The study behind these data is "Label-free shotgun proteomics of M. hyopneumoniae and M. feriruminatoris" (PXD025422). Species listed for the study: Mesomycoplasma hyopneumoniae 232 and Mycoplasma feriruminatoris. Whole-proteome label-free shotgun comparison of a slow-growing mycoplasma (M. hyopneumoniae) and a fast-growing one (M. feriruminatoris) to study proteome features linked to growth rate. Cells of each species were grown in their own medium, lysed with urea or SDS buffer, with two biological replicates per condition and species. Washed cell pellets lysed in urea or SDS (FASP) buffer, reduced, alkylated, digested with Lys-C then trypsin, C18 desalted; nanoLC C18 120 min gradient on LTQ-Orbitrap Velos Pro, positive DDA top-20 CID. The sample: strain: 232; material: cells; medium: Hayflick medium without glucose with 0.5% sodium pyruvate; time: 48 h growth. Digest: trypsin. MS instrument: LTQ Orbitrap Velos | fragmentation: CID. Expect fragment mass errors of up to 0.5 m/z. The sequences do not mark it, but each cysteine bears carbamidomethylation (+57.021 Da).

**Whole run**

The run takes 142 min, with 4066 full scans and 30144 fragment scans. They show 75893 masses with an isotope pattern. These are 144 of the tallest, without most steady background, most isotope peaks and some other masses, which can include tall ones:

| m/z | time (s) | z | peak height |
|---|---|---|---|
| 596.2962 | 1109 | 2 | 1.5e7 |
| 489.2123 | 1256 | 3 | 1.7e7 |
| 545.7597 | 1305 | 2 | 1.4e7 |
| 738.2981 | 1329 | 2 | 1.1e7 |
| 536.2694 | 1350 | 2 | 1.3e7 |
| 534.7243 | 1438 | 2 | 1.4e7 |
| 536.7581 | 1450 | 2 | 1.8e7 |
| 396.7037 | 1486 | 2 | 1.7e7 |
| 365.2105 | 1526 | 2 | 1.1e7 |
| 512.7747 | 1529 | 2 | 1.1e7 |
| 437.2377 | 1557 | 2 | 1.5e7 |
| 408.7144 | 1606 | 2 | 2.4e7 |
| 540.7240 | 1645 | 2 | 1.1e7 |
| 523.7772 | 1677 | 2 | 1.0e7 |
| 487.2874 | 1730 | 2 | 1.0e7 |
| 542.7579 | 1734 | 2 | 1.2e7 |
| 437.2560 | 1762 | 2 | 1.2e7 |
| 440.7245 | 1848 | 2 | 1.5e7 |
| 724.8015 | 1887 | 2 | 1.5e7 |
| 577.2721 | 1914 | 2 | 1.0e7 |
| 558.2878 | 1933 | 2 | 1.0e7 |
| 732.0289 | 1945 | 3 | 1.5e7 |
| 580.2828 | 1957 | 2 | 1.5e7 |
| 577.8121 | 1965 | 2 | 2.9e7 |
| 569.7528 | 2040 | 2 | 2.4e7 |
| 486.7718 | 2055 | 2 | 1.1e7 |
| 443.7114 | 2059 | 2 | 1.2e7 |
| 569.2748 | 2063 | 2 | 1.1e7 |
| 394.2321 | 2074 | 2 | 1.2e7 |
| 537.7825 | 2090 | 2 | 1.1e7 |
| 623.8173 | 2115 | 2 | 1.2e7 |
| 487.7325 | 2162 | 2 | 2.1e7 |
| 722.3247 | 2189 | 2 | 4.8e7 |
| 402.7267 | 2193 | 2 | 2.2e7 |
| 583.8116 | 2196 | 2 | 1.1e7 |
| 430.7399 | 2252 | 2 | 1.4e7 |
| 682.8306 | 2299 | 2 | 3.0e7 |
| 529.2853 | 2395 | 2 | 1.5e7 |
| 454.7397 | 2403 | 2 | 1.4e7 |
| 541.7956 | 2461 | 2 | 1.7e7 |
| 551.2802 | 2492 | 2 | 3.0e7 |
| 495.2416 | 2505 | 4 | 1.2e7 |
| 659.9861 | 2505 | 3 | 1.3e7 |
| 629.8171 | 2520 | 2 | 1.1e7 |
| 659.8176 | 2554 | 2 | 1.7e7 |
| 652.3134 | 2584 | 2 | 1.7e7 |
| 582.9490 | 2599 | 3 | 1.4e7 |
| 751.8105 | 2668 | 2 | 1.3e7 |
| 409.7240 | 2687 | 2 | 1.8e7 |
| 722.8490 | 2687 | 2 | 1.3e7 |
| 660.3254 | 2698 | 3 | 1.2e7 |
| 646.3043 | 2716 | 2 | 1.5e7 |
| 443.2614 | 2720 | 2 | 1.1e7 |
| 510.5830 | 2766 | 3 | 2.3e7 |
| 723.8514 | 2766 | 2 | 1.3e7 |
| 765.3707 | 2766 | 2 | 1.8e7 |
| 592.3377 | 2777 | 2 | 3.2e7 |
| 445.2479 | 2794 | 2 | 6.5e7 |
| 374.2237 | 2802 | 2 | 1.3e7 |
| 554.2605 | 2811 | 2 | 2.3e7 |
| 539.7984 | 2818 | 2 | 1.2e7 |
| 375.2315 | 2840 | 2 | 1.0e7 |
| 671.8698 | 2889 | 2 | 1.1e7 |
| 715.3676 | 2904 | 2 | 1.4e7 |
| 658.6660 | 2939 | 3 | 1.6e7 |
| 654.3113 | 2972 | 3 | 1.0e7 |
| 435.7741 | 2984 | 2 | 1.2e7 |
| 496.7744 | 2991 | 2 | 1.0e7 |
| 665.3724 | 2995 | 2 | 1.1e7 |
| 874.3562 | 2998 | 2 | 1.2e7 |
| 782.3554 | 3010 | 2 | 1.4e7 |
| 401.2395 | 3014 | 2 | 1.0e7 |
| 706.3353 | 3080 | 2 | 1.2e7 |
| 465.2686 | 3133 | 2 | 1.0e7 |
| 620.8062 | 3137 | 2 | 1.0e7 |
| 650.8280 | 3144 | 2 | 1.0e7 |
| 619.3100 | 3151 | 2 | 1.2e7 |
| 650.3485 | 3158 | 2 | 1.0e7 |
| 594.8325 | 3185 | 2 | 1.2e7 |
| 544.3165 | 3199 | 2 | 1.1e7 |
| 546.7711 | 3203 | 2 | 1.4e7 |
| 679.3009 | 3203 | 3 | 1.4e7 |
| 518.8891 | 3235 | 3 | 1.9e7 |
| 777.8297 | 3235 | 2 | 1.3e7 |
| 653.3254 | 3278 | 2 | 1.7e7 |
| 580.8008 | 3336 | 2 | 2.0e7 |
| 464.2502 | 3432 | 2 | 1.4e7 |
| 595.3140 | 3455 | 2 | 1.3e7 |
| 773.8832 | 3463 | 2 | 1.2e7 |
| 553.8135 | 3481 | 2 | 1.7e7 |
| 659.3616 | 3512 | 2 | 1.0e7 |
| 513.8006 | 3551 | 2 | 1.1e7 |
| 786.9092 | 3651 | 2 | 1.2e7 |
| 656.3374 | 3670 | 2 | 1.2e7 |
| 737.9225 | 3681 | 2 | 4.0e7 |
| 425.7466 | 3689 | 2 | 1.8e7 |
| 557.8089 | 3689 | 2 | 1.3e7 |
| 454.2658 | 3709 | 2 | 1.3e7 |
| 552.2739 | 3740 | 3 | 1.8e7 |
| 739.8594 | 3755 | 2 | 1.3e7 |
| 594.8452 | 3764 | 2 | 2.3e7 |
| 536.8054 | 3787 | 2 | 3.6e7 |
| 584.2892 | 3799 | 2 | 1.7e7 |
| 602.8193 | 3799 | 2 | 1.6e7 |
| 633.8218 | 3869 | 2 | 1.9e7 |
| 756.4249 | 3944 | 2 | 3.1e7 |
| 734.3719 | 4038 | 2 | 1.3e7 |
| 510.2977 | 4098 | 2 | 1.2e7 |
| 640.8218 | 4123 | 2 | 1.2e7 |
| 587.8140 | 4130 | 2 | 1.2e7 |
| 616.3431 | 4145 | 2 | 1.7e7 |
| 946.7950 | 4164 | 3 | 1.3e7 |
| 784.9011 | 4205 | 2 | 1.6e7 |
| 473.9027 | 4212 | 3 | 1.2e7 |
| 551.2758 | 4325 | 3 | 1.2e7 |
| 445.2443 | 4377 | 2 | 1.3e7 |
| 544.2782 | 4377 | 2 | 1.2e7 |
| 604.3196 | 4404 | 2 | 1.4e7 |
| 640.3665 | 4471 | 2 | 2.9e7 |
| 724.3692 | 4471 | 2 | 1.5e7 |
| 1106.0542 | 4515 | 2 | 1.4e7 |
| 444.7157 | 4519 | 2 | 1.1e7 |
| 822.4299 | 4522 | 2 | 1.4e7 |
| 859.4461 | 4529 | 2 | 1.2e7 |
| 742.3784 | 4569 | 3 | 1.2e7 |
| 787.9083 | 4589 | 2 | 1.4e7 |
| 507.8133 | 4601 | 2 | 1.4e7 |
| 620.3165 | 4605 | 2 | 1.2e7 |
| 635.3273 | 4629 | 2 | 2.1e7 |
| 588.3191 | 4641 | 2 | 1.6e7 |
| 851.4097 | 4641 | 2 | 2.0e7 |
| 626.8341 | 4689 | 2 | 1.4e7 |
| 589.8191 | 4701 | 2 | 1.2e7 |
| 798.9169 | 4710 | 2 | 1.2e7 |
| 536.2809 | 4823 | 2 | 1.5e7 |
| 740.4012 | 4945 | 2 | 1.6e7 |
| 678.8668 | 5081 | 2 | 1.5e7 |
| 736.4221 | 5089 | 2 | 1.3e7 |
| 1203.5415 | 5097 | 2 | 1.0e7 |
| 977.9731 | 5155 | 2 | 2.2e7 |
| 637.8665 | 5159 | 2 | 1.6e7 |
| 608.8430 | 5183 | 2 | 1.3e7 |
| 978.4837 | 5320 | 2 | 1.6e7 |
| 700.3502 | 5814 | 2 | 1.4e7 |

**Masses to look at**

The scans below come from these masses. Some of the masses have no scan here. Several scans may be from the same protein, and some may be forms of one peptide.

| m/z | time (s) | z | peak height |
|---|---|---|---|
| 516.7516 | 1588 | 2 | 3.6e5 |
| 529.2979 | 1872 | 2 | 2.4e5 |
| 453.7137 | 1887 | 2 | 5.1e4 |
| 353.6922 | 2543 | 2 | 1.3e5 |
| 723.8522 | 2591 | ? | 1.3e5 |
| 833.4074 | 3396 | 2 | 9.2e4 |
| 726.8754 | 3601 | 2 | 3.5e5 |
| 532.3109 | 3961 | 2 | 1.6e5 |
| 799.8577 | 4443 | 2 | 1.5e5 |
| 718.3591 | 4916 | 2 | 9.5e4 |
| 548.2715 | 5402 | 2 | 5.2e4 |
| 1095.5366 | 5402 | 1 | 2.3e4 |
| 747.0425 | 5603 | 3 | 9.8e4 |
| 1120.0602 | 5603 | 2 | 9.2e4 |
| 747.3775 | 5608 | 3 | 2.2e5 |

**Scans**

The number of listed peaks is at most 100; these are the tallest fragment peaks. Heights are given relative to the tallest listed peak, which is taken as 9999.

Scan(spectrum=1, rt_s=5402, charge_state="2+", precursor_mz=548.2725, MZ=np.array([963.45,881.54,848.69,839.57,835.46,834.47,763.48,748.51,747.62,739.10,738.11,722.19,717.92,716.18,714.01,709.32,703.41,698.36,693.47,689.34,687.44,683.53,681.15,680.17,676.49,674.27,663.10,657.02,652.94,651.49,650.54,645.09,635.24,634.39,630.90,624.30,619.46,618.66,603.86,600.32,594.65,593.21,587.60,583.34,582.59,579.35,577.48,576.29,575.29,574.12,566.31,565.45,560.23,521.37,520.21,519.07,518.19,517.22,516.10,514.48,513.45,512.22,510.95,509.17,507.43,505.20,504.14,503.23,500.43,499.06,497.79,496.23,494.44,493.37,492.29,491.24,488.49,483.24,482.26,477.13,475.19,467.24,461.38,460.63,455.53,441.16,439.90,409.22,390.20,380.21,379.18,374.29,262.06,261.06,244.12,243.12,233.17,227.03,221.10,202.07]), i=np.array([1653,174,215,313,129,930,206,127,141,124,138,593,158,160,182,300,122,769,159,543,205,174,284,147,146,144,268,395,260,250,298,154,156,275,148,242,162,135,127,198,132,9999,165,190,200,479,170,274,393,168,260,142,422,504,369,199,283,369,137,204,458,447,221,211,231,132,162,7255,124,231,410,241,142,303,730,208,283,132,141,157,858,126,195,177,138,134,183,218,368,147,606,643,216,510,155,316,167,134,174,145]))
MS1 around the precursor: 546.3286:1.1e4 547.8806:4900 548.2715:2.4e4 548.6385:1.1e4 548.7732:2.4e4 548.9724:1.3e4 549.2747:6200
Call: FLLEPSFEN
Reliability: 0.99
Fragment annotation:
- 243.12: b(2)-H2O
- 261.06: b(2)
- 374.29: b(3)
- 409.22: y(3)
- 475.19: a(4)
- 496.23: y(4)
- 503.23: b(4)
- 504.14: b(4) isotope
- 575.29: y(5)-H2O
- 593.21: y(5)
- 687.44: b(6)
- 722.19: y(6)
- 834.47: b(7)
- 835.46: b(7) isotope
- 963.45: b(8)

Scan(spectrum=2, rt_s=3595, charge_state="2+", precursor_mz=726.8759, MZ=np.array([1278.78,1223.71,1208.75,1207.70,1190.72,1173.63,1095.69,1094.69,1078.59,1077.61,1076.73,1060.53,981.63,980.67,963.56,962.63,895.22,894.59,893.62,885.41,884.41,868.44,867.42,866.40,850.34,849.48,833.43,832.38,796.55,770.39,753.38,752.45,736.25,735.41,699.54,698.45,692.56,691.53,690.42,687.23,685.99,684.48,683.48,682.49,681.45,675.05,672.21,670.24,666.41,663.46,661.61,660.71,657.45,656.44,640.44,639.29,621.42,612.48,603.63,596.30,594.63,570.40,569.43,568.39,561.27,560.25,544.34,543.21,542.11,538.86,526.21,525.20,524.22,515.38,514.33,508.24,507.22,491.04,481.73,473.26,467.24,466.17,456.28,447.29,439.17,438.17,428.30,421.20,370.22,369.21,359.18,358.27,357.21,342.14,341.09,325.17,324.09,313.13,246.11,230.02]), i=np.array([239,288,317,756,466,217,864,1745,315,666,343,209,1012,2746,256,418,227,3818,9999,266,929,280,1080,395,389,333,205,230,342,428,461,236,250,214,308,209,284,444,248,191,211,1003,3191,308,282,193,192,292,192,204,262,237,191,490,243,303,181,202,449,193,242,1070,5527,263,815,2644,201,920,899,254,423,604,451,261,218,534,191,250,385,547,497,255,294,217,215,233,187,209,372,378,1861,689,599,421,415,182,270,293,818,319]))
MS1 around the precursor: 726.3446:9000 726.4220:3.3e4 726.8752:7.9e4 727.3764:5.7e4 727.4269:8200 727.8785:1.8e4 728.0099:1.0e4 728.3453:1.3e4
Call: NDENSPINPIIAR
Reliability: 0.99
Fragment annotation:
- 246.11: y(2)
- 341.09: b(3)-H2O
- 342.14: b(3)-NH3
- 359.18: b(3)
- 456.28: b(4)-NH3
- 473.26: b(4)
- 542.11: b(5)-H2O
- 543.21: b(5)-NH3
- 544.34: b(5)-NH3 isotope
- 560.25: b(5)
- 561.27: b(5) isotope
- 569.43: y(5)
- 570.40: y(5) isotope
- 639.29: b(6)-H2O
- 666.41: y(6)-NH3
- 683.48: y(6)
- 684.48: y(6) isotope
- 752.45: b(7)-H2O
- 753.38: b(7)-NH3
- 770.39: b(7)
- 796.55: y(7)
- 866.40: b(8)-H2O
- 867.42: b(8)-NH3
- 868.44: b(8)-NH3 isotope
- 884.41: b(8)
- 885.41: b(8) isotope
- 893.62: y(8)
- 894.59: y(8) isotope
- 962.63: y(9)-H2O
- 980.67: y(9)
- 981.63: y(9) isotope
- 1094.69: y(10)
- 1095.69: y(10) isotope
- 1190.72: b(11)-NH3
- 1207.70: b(11)
- 1208.75: b(11) isotope
- 1223.71: y(11)
- 1278.78: b(12)

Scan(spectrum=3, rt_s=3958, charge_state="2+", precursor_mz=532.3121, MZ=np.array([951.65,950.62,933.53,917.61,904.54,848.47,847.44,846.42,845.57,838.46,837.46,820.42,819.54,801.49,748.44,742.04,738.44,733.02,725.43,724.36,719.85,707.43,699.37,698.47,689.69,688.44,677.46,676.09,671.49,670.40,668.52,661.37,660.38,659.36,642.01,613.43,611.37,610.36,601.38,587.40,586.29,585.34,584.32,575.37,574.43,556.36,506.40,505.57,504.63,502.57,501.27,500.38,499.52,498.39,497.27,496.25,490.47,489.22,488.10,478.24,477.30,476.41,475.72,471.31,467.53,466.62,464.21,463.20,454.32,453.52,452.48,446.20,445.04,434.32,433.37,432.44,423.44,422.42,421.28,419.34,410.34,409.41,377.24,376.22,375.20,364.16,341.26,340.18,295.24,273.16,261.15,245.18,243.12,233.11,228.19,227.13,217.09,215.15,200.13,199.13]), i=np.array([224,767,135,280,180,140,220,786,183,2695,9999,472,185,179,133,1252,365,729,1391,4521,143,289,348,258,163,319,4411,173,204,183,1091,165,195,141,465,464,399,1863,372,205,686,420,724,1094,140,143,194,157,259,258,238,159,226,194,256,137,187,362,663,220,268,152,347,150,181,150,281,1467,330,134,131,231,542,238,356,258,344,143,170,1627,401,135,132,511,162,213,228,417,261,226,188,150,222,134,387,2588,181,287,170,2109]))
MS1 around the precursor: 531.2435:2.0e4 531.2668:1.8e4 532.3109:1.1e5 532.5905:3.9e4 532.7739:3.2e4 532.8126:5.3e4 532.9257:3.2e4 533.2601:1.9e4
Call: ILINFSTQK
Reliability: 0.99
Fragment annotation:
- 199.13: a(2)
- 227.13: b(2)
- 340.18: b(3)
- 376.22: y(3)
- 377.24: y(3) isotope
- 419.34: y(7)²⁺
- 454.32: b(4)
- 463.20: y(4)
- 464.21: y(4) isotope
- 584.32: b(5)-NH3
- 601.38: b(5)
- 610.36: y(5)
- 611.37: y(5) isotope
- 688.44: b(6)
- 707.43: y(6)-NH3
- 724.36: y(6)
- 725.43: y(6) isotope
- 820.42: y(7)-NH3
- 837.46: y(7)
- 838.46: y(7) isotope
- 917.61: b(8)
- 950.62: y(8)
- 951.65: y(8) isotope

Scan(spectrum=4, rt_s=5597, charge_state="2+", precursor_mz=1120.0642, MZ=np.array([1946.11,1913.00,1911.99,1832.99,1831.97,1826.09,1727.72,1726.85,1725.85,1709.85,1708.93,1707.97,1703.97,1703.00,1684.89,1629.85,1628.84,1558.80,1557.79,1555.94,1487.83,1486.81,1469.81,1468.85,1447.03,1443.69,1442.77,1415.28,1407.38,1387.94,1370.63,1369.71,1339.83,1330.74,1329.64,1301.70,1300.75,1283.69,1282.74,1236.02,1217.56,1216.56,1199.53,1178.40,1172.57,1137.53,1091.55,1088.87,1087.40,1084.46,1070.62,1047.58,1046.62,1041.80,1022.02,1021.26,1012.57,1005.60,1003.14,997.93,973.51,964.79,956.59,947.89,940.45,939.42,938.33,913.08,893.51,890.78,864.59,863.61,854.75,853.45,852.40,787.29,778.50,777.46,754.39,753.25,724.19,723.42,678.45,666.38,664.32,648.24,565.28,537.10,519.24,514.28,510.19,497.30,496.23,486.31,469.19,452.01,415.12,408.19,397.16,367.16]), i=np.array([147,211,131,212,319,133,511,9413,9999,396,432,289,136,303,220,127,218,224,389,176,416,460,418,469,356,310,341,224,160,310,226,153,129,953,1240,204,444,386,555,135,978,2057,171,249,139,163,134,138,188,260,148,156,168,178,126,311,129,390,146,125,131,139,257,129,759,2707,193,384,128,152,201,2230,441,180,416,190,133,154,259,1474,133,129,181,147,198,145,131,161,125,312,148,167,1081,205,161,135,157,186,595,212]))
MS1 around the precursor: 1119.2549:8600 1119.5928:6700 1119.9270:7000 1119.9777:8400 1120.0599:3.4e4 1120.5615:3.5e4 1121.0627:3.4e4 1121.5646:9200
Call: VVESVPADLLNYSVSEENFK
Reliability: 0.99
Fragment annotation:
- 397.16: b(4)-H2O
- 486.31: a(5)
- 496.23: b(5)-H2O
- 497.30: b(5)-H2O isotope
- 514.28: b(5)
- 753.25: y(6)
- 754.39: y(6) isotope
- 852.40: y(7)
- 853.45: y(7) isotope
- 863.61: y(15)²⁺
- 913.08: y(16)²⁺
- 939.42: y(8)
- 940.45: y(8) isotope
- 956.59: y(17)²⁺
- 1005.60: b(10)-H2O
- 1084.46: y(9)-H2O
- 1216.56: y(10)
- 1217.56: y(10) isotope
- 1282.74: b(12)-H2O
- 1300.75: b(12)
- 1301.70: b(12) isotope
- 1329.64: y(11)
- 1330.74: y(11) isotope
- 1370.63: b(13)-NH3
- 1442.77: y(12)
- 1443.69: y(12) isotope
- 1468.85: b(14)-H2O
- 1486.81: b(14)
- 1487.83: b(14) isotope
- 1557.79: y(13)
- 1558.80: y(13) isotope
- 1628.84: y(14)
- 1629.85: y(14) isotope
- 1684.89: b(16)-H2O
- 1703.00: b(16)
- 1703.97: b(16) isotope
- 1707.97: y(15)-H2O
- 1708.93: y(15)-NH3
- 1709.85: y(15)-NH3 isotope
- 1725.85: y(15)
- 1726.85: y(15) isotope
- 1831.97: b(17)
- 1832.99: b(17) isotope

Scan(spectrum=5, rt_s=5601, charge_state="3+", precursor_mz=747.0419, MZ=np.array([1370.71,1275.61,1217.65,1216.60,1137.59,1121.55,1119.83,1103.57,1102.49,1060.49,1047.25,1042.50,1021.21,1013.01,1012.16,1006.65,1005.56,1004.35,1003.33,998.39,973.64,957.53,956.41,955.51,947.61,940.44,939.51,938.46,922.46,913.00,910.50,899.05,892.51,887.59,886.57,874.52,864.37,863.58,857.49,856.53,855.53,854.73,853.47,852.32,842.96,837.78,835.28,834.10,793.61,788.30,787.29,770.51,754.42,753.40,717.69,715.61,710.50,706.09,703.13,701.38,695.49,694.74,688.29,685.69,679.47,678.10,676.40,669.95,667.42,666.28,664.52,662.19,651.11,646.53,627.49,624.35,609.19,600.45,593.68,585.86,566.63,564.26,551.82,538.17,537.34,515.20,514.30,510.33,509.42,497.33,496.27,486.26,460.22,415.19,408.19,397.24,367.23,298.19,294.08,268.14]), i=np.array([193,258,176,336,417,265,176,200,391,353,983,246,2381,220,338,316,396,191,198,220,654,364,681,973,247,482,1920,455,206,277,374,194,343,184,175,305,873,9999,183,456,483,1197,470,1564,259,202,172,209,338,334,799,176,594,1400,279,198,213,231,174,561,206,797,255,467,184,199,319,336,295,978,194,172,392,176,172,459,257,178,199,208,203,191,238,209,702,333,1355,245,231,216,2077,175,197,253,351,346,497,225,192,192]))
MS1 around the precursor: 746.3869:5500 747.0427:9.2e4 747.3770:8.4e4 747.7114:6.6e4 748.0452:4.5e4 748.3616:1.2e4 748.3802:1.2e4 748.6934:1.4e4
The same neutral mass as scan 4, in a different charge state and at about the same time. Recurring here: scan 4's b(5), y(6), y(8), y(10), y(15)²⁺ and y(16)²⁺.
Call: VVESVPADLLNYSVSEENFK
Reliability: 0.99
Fragment annotation:
- 397.24: b(4)-H2O
- 408.19: y(3)
- 415.19: b(4)
- 496.27: b(5)-H2O
- 497.33: b(5)-H2O isotope
- 514.30: b(5)
- 515.20: b(5) isotope
- 537.34: y(4)
- 538.17: y(4) isotope
- 551.82: y(9)²⁺
- 666.28: y(5)
- 667.42: y(5) isotope
- 753.40: y(6)
- 754.42: y(6) isotope
- 852.32: y(7) or b(16)²⁺
- 854.73: y(15)-H2O²⁺
- 863.58: y(15)²⁺
- 892.51: b(9)-H2O
- 910.50: b(9)
- 913.00: y(16)²⁺
- 922.46: y(8)-NH3
- 939.51: y(8)
- 940.44: y(8) isotope
- 973.64: b(18)²⁺
- 1005.56: b(10)-H2O
- 1006.65: b(10)-H2O isotope
- 1021.21: y(18)²⁺
- 1047.25: b(19)²⁺
- 1102.49: y(9)
- 1103.57: y(9) isotope
- 1137.59: b(11)
- 1216.60: y(10)
- 1217.65: y(10) isotope

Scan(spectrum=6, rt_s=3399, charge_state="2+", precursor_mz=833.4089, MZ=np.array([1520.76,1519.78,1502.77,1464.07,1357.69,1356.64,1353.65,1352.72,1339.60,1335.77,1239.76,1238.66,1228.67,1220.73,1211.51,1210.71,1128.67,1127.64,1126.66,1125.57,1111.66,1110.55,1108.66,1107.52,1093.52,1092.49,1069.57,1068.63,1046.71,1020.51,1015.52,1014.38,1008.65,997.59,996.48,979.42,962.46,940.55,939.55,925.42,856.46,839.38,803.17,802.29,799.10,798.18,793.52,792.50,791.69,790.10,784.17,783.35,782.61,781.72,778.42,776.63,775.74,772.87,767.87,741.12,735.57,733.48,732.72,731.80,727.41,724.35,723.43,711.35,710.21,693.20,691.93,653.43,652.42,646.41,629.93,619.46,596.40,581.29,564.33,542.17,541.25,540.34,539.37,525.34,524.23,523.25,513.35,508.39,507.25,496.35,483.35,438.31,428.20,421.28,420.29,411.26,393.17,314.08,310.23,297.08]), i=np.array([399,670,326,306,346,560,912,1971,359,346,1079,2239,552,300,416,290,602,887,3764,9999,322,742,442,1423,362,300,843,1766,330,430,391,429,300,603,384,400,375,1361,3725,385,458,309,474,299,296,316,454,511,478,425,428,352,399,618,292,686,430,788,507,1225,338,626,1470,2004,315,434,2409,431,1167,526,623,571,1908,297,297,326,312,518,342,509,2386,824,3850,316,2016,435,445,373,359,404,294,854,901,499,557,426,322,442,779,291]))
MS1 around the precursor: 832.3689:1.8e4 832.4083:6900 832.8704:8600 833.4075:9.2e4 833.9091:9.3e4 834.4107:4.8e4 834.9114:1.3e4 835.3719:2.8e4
Call: NAQNLGEESALTQYK
Reliability: 0.99
Fragment annotation:
- 297.08: b(3)-NH3
- 310.23: y(2)
- 411.26: b(4)-NH3
- 420.29: y(3)-H2O
- 428.20: b(4)
- 438.31: y(3)
- 513.35: a(5)
- 523.25: b(5)-H2O
- 524.23: b(5)-NH3
- 525.34: b(5)-NH3 isotope
- 539.37: y(4)
- 540.34: y(4) isotope
- 541.25: b(5)
- 542.17: b(5) isotope
- 581.29: b(6)-NH3
- 652.42: y(5)
- 653.43: y(5) isotope
- 723.43: y(6)
- 724.35: y(6) isotope
- 727.41: b(7)
- 741.12: y(13)²⁺
- 792.50: y(7)-H2O
- 839.38: b(8)-NH3
- 856.46: b(8)
- 925.42: b(9)-H2O
- 939.55: y(8)
- 940.55: y(8) isotope
- 996.48: b(10)-H2O
- 1068.63: y(9)
- 1069.57: y(9) isotope
- 1107.52: y(10)-H2O
- 1110.55: b(11)-NH3
- 1111.66: b(11)-NH3 isotope
- 1125.57: y(10)
- 1126.66: y(10) isotope
- 1210.71: b(12)-H2O
- 1211.51: b(12)-NH3
- 1220.73: y(11)-H2O
- 1228.67: b(12)
- 1238.66: y(11)
- 1239.76: y(11) isotope
- 1335.77: y(12)-NH3
- 1339.60: b(13)-NH3
- 1352.72: y(12)
- 1353.65: y(12) isotope
- 1356.64: b(13)
- 1357.69: b(13) isotope
- 1502.77: b(14)-NH3
- 1519.78: b(14)
- 1520.76: b(14) isotope

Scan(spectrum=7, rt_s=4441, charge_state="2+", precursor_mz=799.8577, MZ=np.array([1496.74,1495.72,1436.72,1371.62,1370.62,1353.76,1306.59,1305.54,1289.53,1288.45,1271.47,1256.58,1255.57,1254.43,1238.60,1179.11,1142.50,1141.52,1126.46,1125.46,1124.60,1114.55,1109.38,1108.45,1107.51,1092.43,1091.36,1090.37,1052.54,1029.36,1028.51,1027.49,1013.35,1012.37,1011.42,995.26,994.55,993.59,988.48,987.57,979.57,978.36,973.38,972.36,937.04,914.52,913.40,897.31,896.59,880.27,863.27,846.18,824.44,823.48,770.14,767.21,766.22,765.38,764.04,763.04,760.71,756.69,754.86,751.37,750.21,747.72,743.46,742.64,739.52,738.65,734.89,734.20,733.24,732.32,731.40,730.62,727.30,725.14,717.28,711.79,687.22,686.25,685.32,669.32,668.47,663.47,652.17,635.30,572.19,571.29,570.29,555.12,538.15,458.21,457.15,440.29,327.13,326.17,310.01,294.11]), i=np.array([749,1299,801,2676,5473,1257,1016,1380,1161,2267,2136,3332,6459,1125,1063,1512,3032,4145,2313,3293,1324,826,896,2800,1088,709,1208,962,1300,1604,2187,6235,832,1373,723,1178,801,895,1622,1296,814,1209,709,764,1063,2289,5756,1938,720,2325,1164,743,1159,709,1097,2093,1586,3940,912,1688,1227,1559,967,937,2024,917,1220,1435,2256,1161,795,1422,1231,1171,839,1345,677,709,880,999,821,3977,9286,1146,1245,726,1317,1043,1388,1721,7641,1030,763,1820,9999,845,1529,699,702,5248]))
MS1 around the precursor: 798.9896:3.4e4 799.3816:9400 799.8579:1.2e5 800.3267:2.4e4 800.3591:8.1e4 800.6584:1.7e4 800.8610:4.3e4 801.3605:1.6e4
Call: NNDNNNDLDLYFK
Reliability: 0.99
Fragment annotation:
- 294.11: y(2)
- 326.17: b(3)-H2O
- 327.13: b(3)-NH3
- 457.15: y(3)
- 555.12: b(5)-NH3
- 570.29: y(4)
- 572.19: b(5)
- 685.32: y(5)
- 897.31: b(8)-NH3
- 913.40: y(7)
- 914.52: y(7) isotope
- 1011.42: b(9)-H2O
- 1012.37: b(9)-NH3
- 1013.35: b(9)-NH3 isotope
- 1027.49: y(8)
- 1028.51: y(8) isotope
- 1125.46: b(10)-NH3
- 1126.46: b(10)-NH3 isotope
- 1141.52: y(9)
- 1255.57: y(10)
- 1256.58: y(10) isotope
- 1288.45: b(11)-NH3
- 1289.53: b(11)-NH3 isotope
- 1305.54: b(11)
- 1306.59: b(11) isotope
- 1370.62: y(11)
- 1371.62: y(11) isotope

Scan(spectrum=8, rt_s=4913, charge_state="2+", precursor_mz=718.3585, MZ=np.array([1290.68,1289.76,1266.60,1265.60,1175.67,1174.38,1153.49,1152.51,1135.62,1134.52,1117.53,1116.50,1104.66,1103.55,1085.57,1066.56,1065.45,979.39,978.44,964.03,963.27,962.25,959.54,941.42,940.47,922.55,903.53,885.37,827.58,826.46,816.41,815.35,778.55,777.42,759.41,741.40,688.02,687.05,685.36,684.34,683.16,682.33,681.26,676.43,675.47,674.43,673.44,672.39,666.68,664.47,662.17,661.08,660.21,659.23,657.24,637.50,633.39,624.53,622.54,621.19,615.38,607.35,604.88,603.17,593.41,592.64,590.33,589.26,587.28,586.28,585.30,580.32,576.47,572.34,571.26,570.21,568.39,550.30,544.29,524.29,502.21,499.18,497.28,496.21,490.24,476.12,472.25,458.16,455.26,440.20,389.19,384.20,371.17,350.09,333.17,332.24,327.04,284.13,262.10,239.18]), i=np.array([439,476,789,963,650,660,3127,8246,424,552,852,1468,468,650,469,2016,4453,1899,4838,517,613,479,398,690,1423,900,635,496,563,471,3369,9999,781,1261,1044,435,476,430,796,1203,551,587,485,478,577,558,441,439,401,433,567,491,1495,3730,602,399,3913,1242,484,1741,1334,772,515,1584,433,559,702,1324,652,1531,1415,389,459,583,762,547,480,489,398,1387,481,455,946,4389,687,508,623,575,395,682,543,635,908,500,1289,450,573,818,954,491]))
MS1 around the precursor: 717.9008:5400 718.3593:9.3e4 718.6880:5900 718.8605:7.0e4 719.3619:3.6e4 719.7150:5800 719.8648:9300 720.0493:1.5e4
Call: GLISSYVGYYADK
Reliability: 0.80
Could also be: GLISSYGVYYADK, probability 0.20
The peaks leave doubt about the order of one residue pair.
Fragment annotation for the leading candidate:
- 262.10: y(2)
- 284.13: b(3)
- 333.17: y(3)
- 371.17: b(4)
- 440.20: b(5)-H2O
- 458.16: b(5)
- 496.21: y(4)
- 497.28: y(4) isotope
- 524.29: y(9)-H2O²⁺
- 621.19: b(6)
- 624.53: y(11)-H2O²⁺
- 633.39: y(11)²⁺
- 659.23: y(5)
- 660.21: y(5) isotope
- 759.41: b(8)-H2O
- 777.42: b(8)
- 778.55: b(8) isotope
- 815.35: y(7)
- 816.41: y(7) isotope
- 940.47: b(9)
- 941.42: b(9) isotope
- 978.44: y(8)
- 979.39: y(8) isotope
- 1065.45: y(9)
- 1066.56: y(9) isotope
- 1085.57: b(10)-H2O
- 1103.55: b(10)
- 1104.66: b(10) isotope
- 1134.52: y(10)-H2O
- 1135.62: y(10)-H2O isotope
- 1152.51: y(10)
- 1153.49: y(10) isotope
- 1265.60: y(11)
- 1266.60: y(11) isotope

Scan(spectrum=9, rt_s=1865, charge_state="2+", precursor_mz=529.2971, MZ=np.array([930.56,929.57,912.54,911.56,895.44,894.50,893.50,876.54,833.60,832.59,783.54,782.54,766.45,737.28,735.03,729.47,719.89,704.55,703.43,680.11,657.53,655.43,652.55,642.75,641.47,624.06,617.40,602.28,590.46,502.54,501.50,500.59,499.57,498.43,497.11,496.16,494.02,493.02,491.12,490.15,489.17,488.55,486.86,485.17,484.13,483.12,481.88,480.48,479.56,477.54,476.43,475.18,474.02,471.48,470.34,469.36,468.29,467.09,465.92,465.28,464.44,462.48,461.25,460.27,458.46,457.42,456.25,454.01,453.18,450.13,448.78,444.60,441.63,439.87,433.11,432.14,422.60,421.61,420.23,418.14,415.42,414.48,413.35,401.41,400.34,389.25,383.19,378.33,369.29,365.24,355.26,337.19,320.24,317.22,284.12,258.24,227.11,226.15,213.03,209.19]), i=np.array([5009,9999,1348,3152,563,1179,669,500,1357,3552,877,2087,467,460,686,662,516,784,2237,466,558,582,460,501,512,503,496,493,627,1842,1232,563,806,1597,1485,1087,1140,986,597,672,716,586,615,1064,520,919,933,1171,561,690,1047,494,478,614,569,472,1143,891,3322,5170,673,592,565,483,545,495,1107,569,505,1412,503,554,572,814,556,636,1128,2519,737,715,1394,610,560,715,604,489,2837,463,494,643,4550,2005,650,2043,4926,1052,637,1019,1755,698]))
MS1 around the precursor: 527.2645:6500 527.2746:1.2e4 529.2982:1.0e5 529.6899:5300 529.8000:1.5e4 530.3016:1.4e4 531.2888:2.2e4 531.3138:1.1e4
Call: KPELNSLEK
Reliability: 0.99
Fragment annotation:
- 209.19: b(2)-NH3
- 226.15: b(2)
- 258.24: y(2)-H2O
- 337.19: b(3)-H2O
- 355.26: b(3)
- 389.25: y(3)
- 465.28: y(8)²⁺
- 468.29: b(4)
- 469.36: b(4) isotope
- 476.43: y(4)
- 590.46: y(5)
- 703.43: y(6)
- 704.55: y(6) isotope
- 782.54: b(7)
- 783.54: b(7) isotope
- 832.59: y(7)
- 833.60: y(7) isotope
- 893.50: b(8)-H2O
- 894.50: b(8)-NH3
- 895.44: b(8)-NH3 isotope
- 911.56: b(8)
- 929.57: y(8)
- 930.56: y(8) isotope

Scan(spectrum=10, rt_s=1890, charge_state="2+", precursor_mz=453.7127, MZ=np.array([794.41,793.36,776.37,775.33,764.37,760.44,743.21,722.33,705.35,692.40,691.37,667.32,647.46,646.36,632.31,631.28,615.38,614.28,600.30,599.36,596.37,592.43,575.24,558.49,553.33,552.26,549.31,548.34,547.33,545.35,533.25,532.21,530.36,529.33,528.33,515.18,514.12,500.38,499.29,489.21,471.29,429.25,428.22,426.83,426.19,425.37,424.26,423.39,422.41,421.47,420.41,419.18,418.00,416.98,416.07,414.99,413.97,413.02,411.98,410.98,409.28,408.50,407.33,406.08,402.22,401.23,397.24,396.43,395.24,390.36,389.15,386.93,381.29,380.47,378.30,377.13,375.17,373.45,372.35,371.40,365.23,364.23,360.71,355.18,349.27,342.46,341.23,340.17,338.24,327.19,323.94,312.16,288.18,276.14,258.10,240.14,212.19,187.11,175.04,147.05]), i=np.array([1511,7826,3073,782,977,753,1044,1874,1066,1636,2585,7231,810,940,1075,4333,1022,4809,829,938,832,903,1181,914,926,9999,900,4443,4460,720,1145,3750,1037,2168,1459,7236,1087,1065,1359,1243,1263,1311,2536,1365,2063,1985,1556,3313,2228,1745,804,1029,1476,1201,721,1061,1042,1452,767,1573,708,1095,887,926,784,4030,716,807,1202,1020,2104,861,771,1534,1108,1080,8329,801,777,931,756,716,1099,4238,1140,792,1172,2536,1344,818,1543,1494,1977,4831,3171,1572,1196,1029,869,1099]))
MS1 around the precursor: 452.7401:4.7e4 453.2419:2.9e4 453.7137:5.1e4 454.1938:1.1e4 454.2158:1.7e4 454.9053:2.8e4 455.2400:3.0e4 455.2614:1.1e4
Call: no peptide assigned

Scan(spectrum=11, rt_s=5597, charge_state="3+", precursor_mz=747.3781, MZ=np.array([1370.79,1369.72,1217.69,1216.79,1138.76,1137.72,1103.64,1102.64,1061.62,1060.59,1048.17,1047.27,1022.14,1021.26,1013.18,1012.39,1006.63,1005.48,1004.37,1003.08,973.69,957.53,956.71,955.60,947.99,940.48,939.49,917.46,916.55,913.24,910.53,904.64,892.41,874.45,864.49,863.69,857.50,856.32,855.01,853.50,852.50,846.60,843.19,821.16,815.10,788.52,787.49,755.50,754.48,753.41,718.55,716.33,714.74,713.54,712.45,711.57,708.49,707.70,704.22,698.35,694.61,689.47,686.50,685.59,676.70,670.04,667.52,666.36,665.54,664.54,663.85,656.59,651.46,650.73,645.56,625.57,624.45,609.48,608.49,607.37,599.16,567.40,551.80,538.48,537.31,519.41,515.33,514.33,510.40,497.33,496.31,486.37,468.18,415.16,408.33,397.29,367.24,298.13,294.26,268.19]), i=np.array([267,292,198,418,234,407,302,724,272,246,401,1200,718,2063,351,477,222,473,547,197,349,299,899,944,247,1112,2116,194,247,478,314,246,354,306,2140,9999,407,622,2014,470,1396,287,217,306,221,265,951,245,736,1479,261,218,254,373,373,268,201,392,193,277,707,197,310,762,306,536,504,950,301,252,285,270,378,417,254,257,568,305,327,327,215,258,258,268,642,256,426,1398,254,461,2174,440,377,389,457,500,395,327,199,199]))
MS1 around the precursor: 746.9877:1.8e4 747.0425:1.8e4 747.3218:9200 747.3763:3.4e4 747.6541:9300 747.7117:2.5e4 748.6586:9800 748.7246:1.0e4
Call: VVESVPADLLNYSVSEENFK picked at isotope +1
Reliability: 0.99
Fragment annotation:
- 294.26: y(2)
- 397.29: b(4)-H2O
- 408.33: y(3)
- 496.31: b(5)-H2O
- 497.33: b(5)-H2O isotope
- 514.33: b(5)
- 515.33: b(5) isotope
- 537.31: y(4)
- 538.48: y(4) isotope
- 666.36: y(5)
- 667.52: y(5) isotope
- 753.41: y(6)
- 754.48: y(6) isotope
- 787.49: b(15)²⁺
- 852.50: y(7)
- 853.50: y(7) isotope
- 863.69: y(15)²⁺
- 910.53: b(9)
- 916.55: b(17)²⁺
- 939.49: y(8)
- 940.48: y(8) isotope
- 1021.26: y(18)²⁺
- 1047.27: b(19)²⁺
- 1102.64: y(9)
- 1103.64: y(9) isotope
- 1137.72: b(11)
- 1138.76: b(11) isotope
- 1369.72: b(13)-H2O
- 1370.79: b(13)-H2O isotope

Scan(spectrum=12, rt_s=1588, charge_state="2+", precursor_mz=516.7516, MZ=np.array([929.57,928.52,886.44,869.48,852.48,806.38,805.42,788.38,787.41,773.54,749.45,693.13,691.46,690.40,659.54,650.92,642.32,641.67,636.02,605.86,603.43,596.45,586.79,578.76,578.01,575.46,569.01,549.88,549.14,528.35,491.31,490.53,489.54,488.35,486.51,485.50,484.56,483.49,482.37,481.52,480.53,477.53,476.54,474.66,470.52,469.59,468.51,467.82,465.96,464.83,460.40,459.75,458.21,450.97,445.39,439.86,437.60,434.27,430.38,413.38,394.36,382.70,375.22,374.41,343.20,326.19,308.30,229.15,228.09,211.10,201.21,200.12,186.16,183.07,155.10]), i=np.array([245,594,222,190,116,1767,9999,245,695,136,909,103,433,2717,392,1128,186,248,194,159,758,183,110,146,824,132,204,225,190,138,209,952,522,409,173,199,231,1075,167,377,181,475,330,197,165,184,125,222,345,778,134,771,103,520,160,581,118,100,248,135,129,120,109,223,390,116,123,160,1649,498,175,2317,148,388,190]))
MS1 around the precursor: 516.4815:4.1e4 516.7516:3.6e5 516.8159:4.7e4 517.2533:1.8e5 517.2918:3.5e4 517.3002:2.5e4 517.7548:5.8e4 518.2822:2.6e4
Call: NLDSDNNIK
Reliability: 0.99
Fragment annotation:
- 200.12: a(2)
- 211.10: b(2)-NH3
- 228.09: b(2)
- 343.20: b(3)
- 374.41: y(3)
- 430.38: b(4)
- 459.75: y(8)²⁺
- 488.35: y(4)
- 603.43: y(5)
- 690.40: y(6)
- 691.46: y(6) isotope
- 787.41: y(7)-H2O
- 805.42: y(7)
- 806.38: y(7) isotope
- 886.44: b(8)

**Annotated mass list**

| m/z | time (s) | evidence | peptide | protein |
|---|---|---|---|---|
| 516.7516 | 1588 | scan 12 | NLDSDNNIK | mhp107 |
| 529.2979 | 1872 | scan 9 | KPELNSLEK | mhp107 |
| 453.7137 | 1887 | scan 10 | unlabelled | - |
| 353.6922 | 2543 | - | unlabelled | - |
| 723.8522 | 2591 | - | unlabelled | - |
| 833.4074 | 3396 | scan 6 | NAQNLGEESALTQYK | mhp316 |
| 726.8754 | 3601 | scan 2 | NDENSPINPIIAR | mhp107 |
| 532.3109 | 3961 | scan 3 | ILINFSTQK | mhp107 |
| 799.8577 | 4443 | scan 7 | NNDNNNDLDLYFK | mhp107 |
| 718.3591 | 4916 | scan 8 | GLISSYVGYYADK (uncertain) | mhp316, if the peptide is right |
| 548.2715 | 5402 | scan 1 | FLLEPSFEN | mhp107 |
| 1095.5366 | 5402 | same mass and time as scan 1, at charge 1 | FLLEPSFEN | mhp107 |
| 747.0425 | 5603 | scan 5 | VVESVPADLLNYSVSEENFK | mhp107 |
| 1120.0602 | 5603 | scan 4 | VVESVPADLLNYSVSEENFK | mhp107 |
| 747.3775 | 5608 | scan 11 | VVESVPADLLNYSVSEENFK picked at isotope +1 | mhp107 |

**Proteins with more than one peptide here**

- Scans 1, 2, 3, 4, 5, 7, 9, 11 and 12: 7 peptides of Uncharacterized protein (mhp107, Q601U4, Mesomycoplasma hyopneumoniae). These scans cover residues 796-804, 820-828, 875-883, 897-916, 932-944, 968-976 and 1007-1019 of its 1032 residues.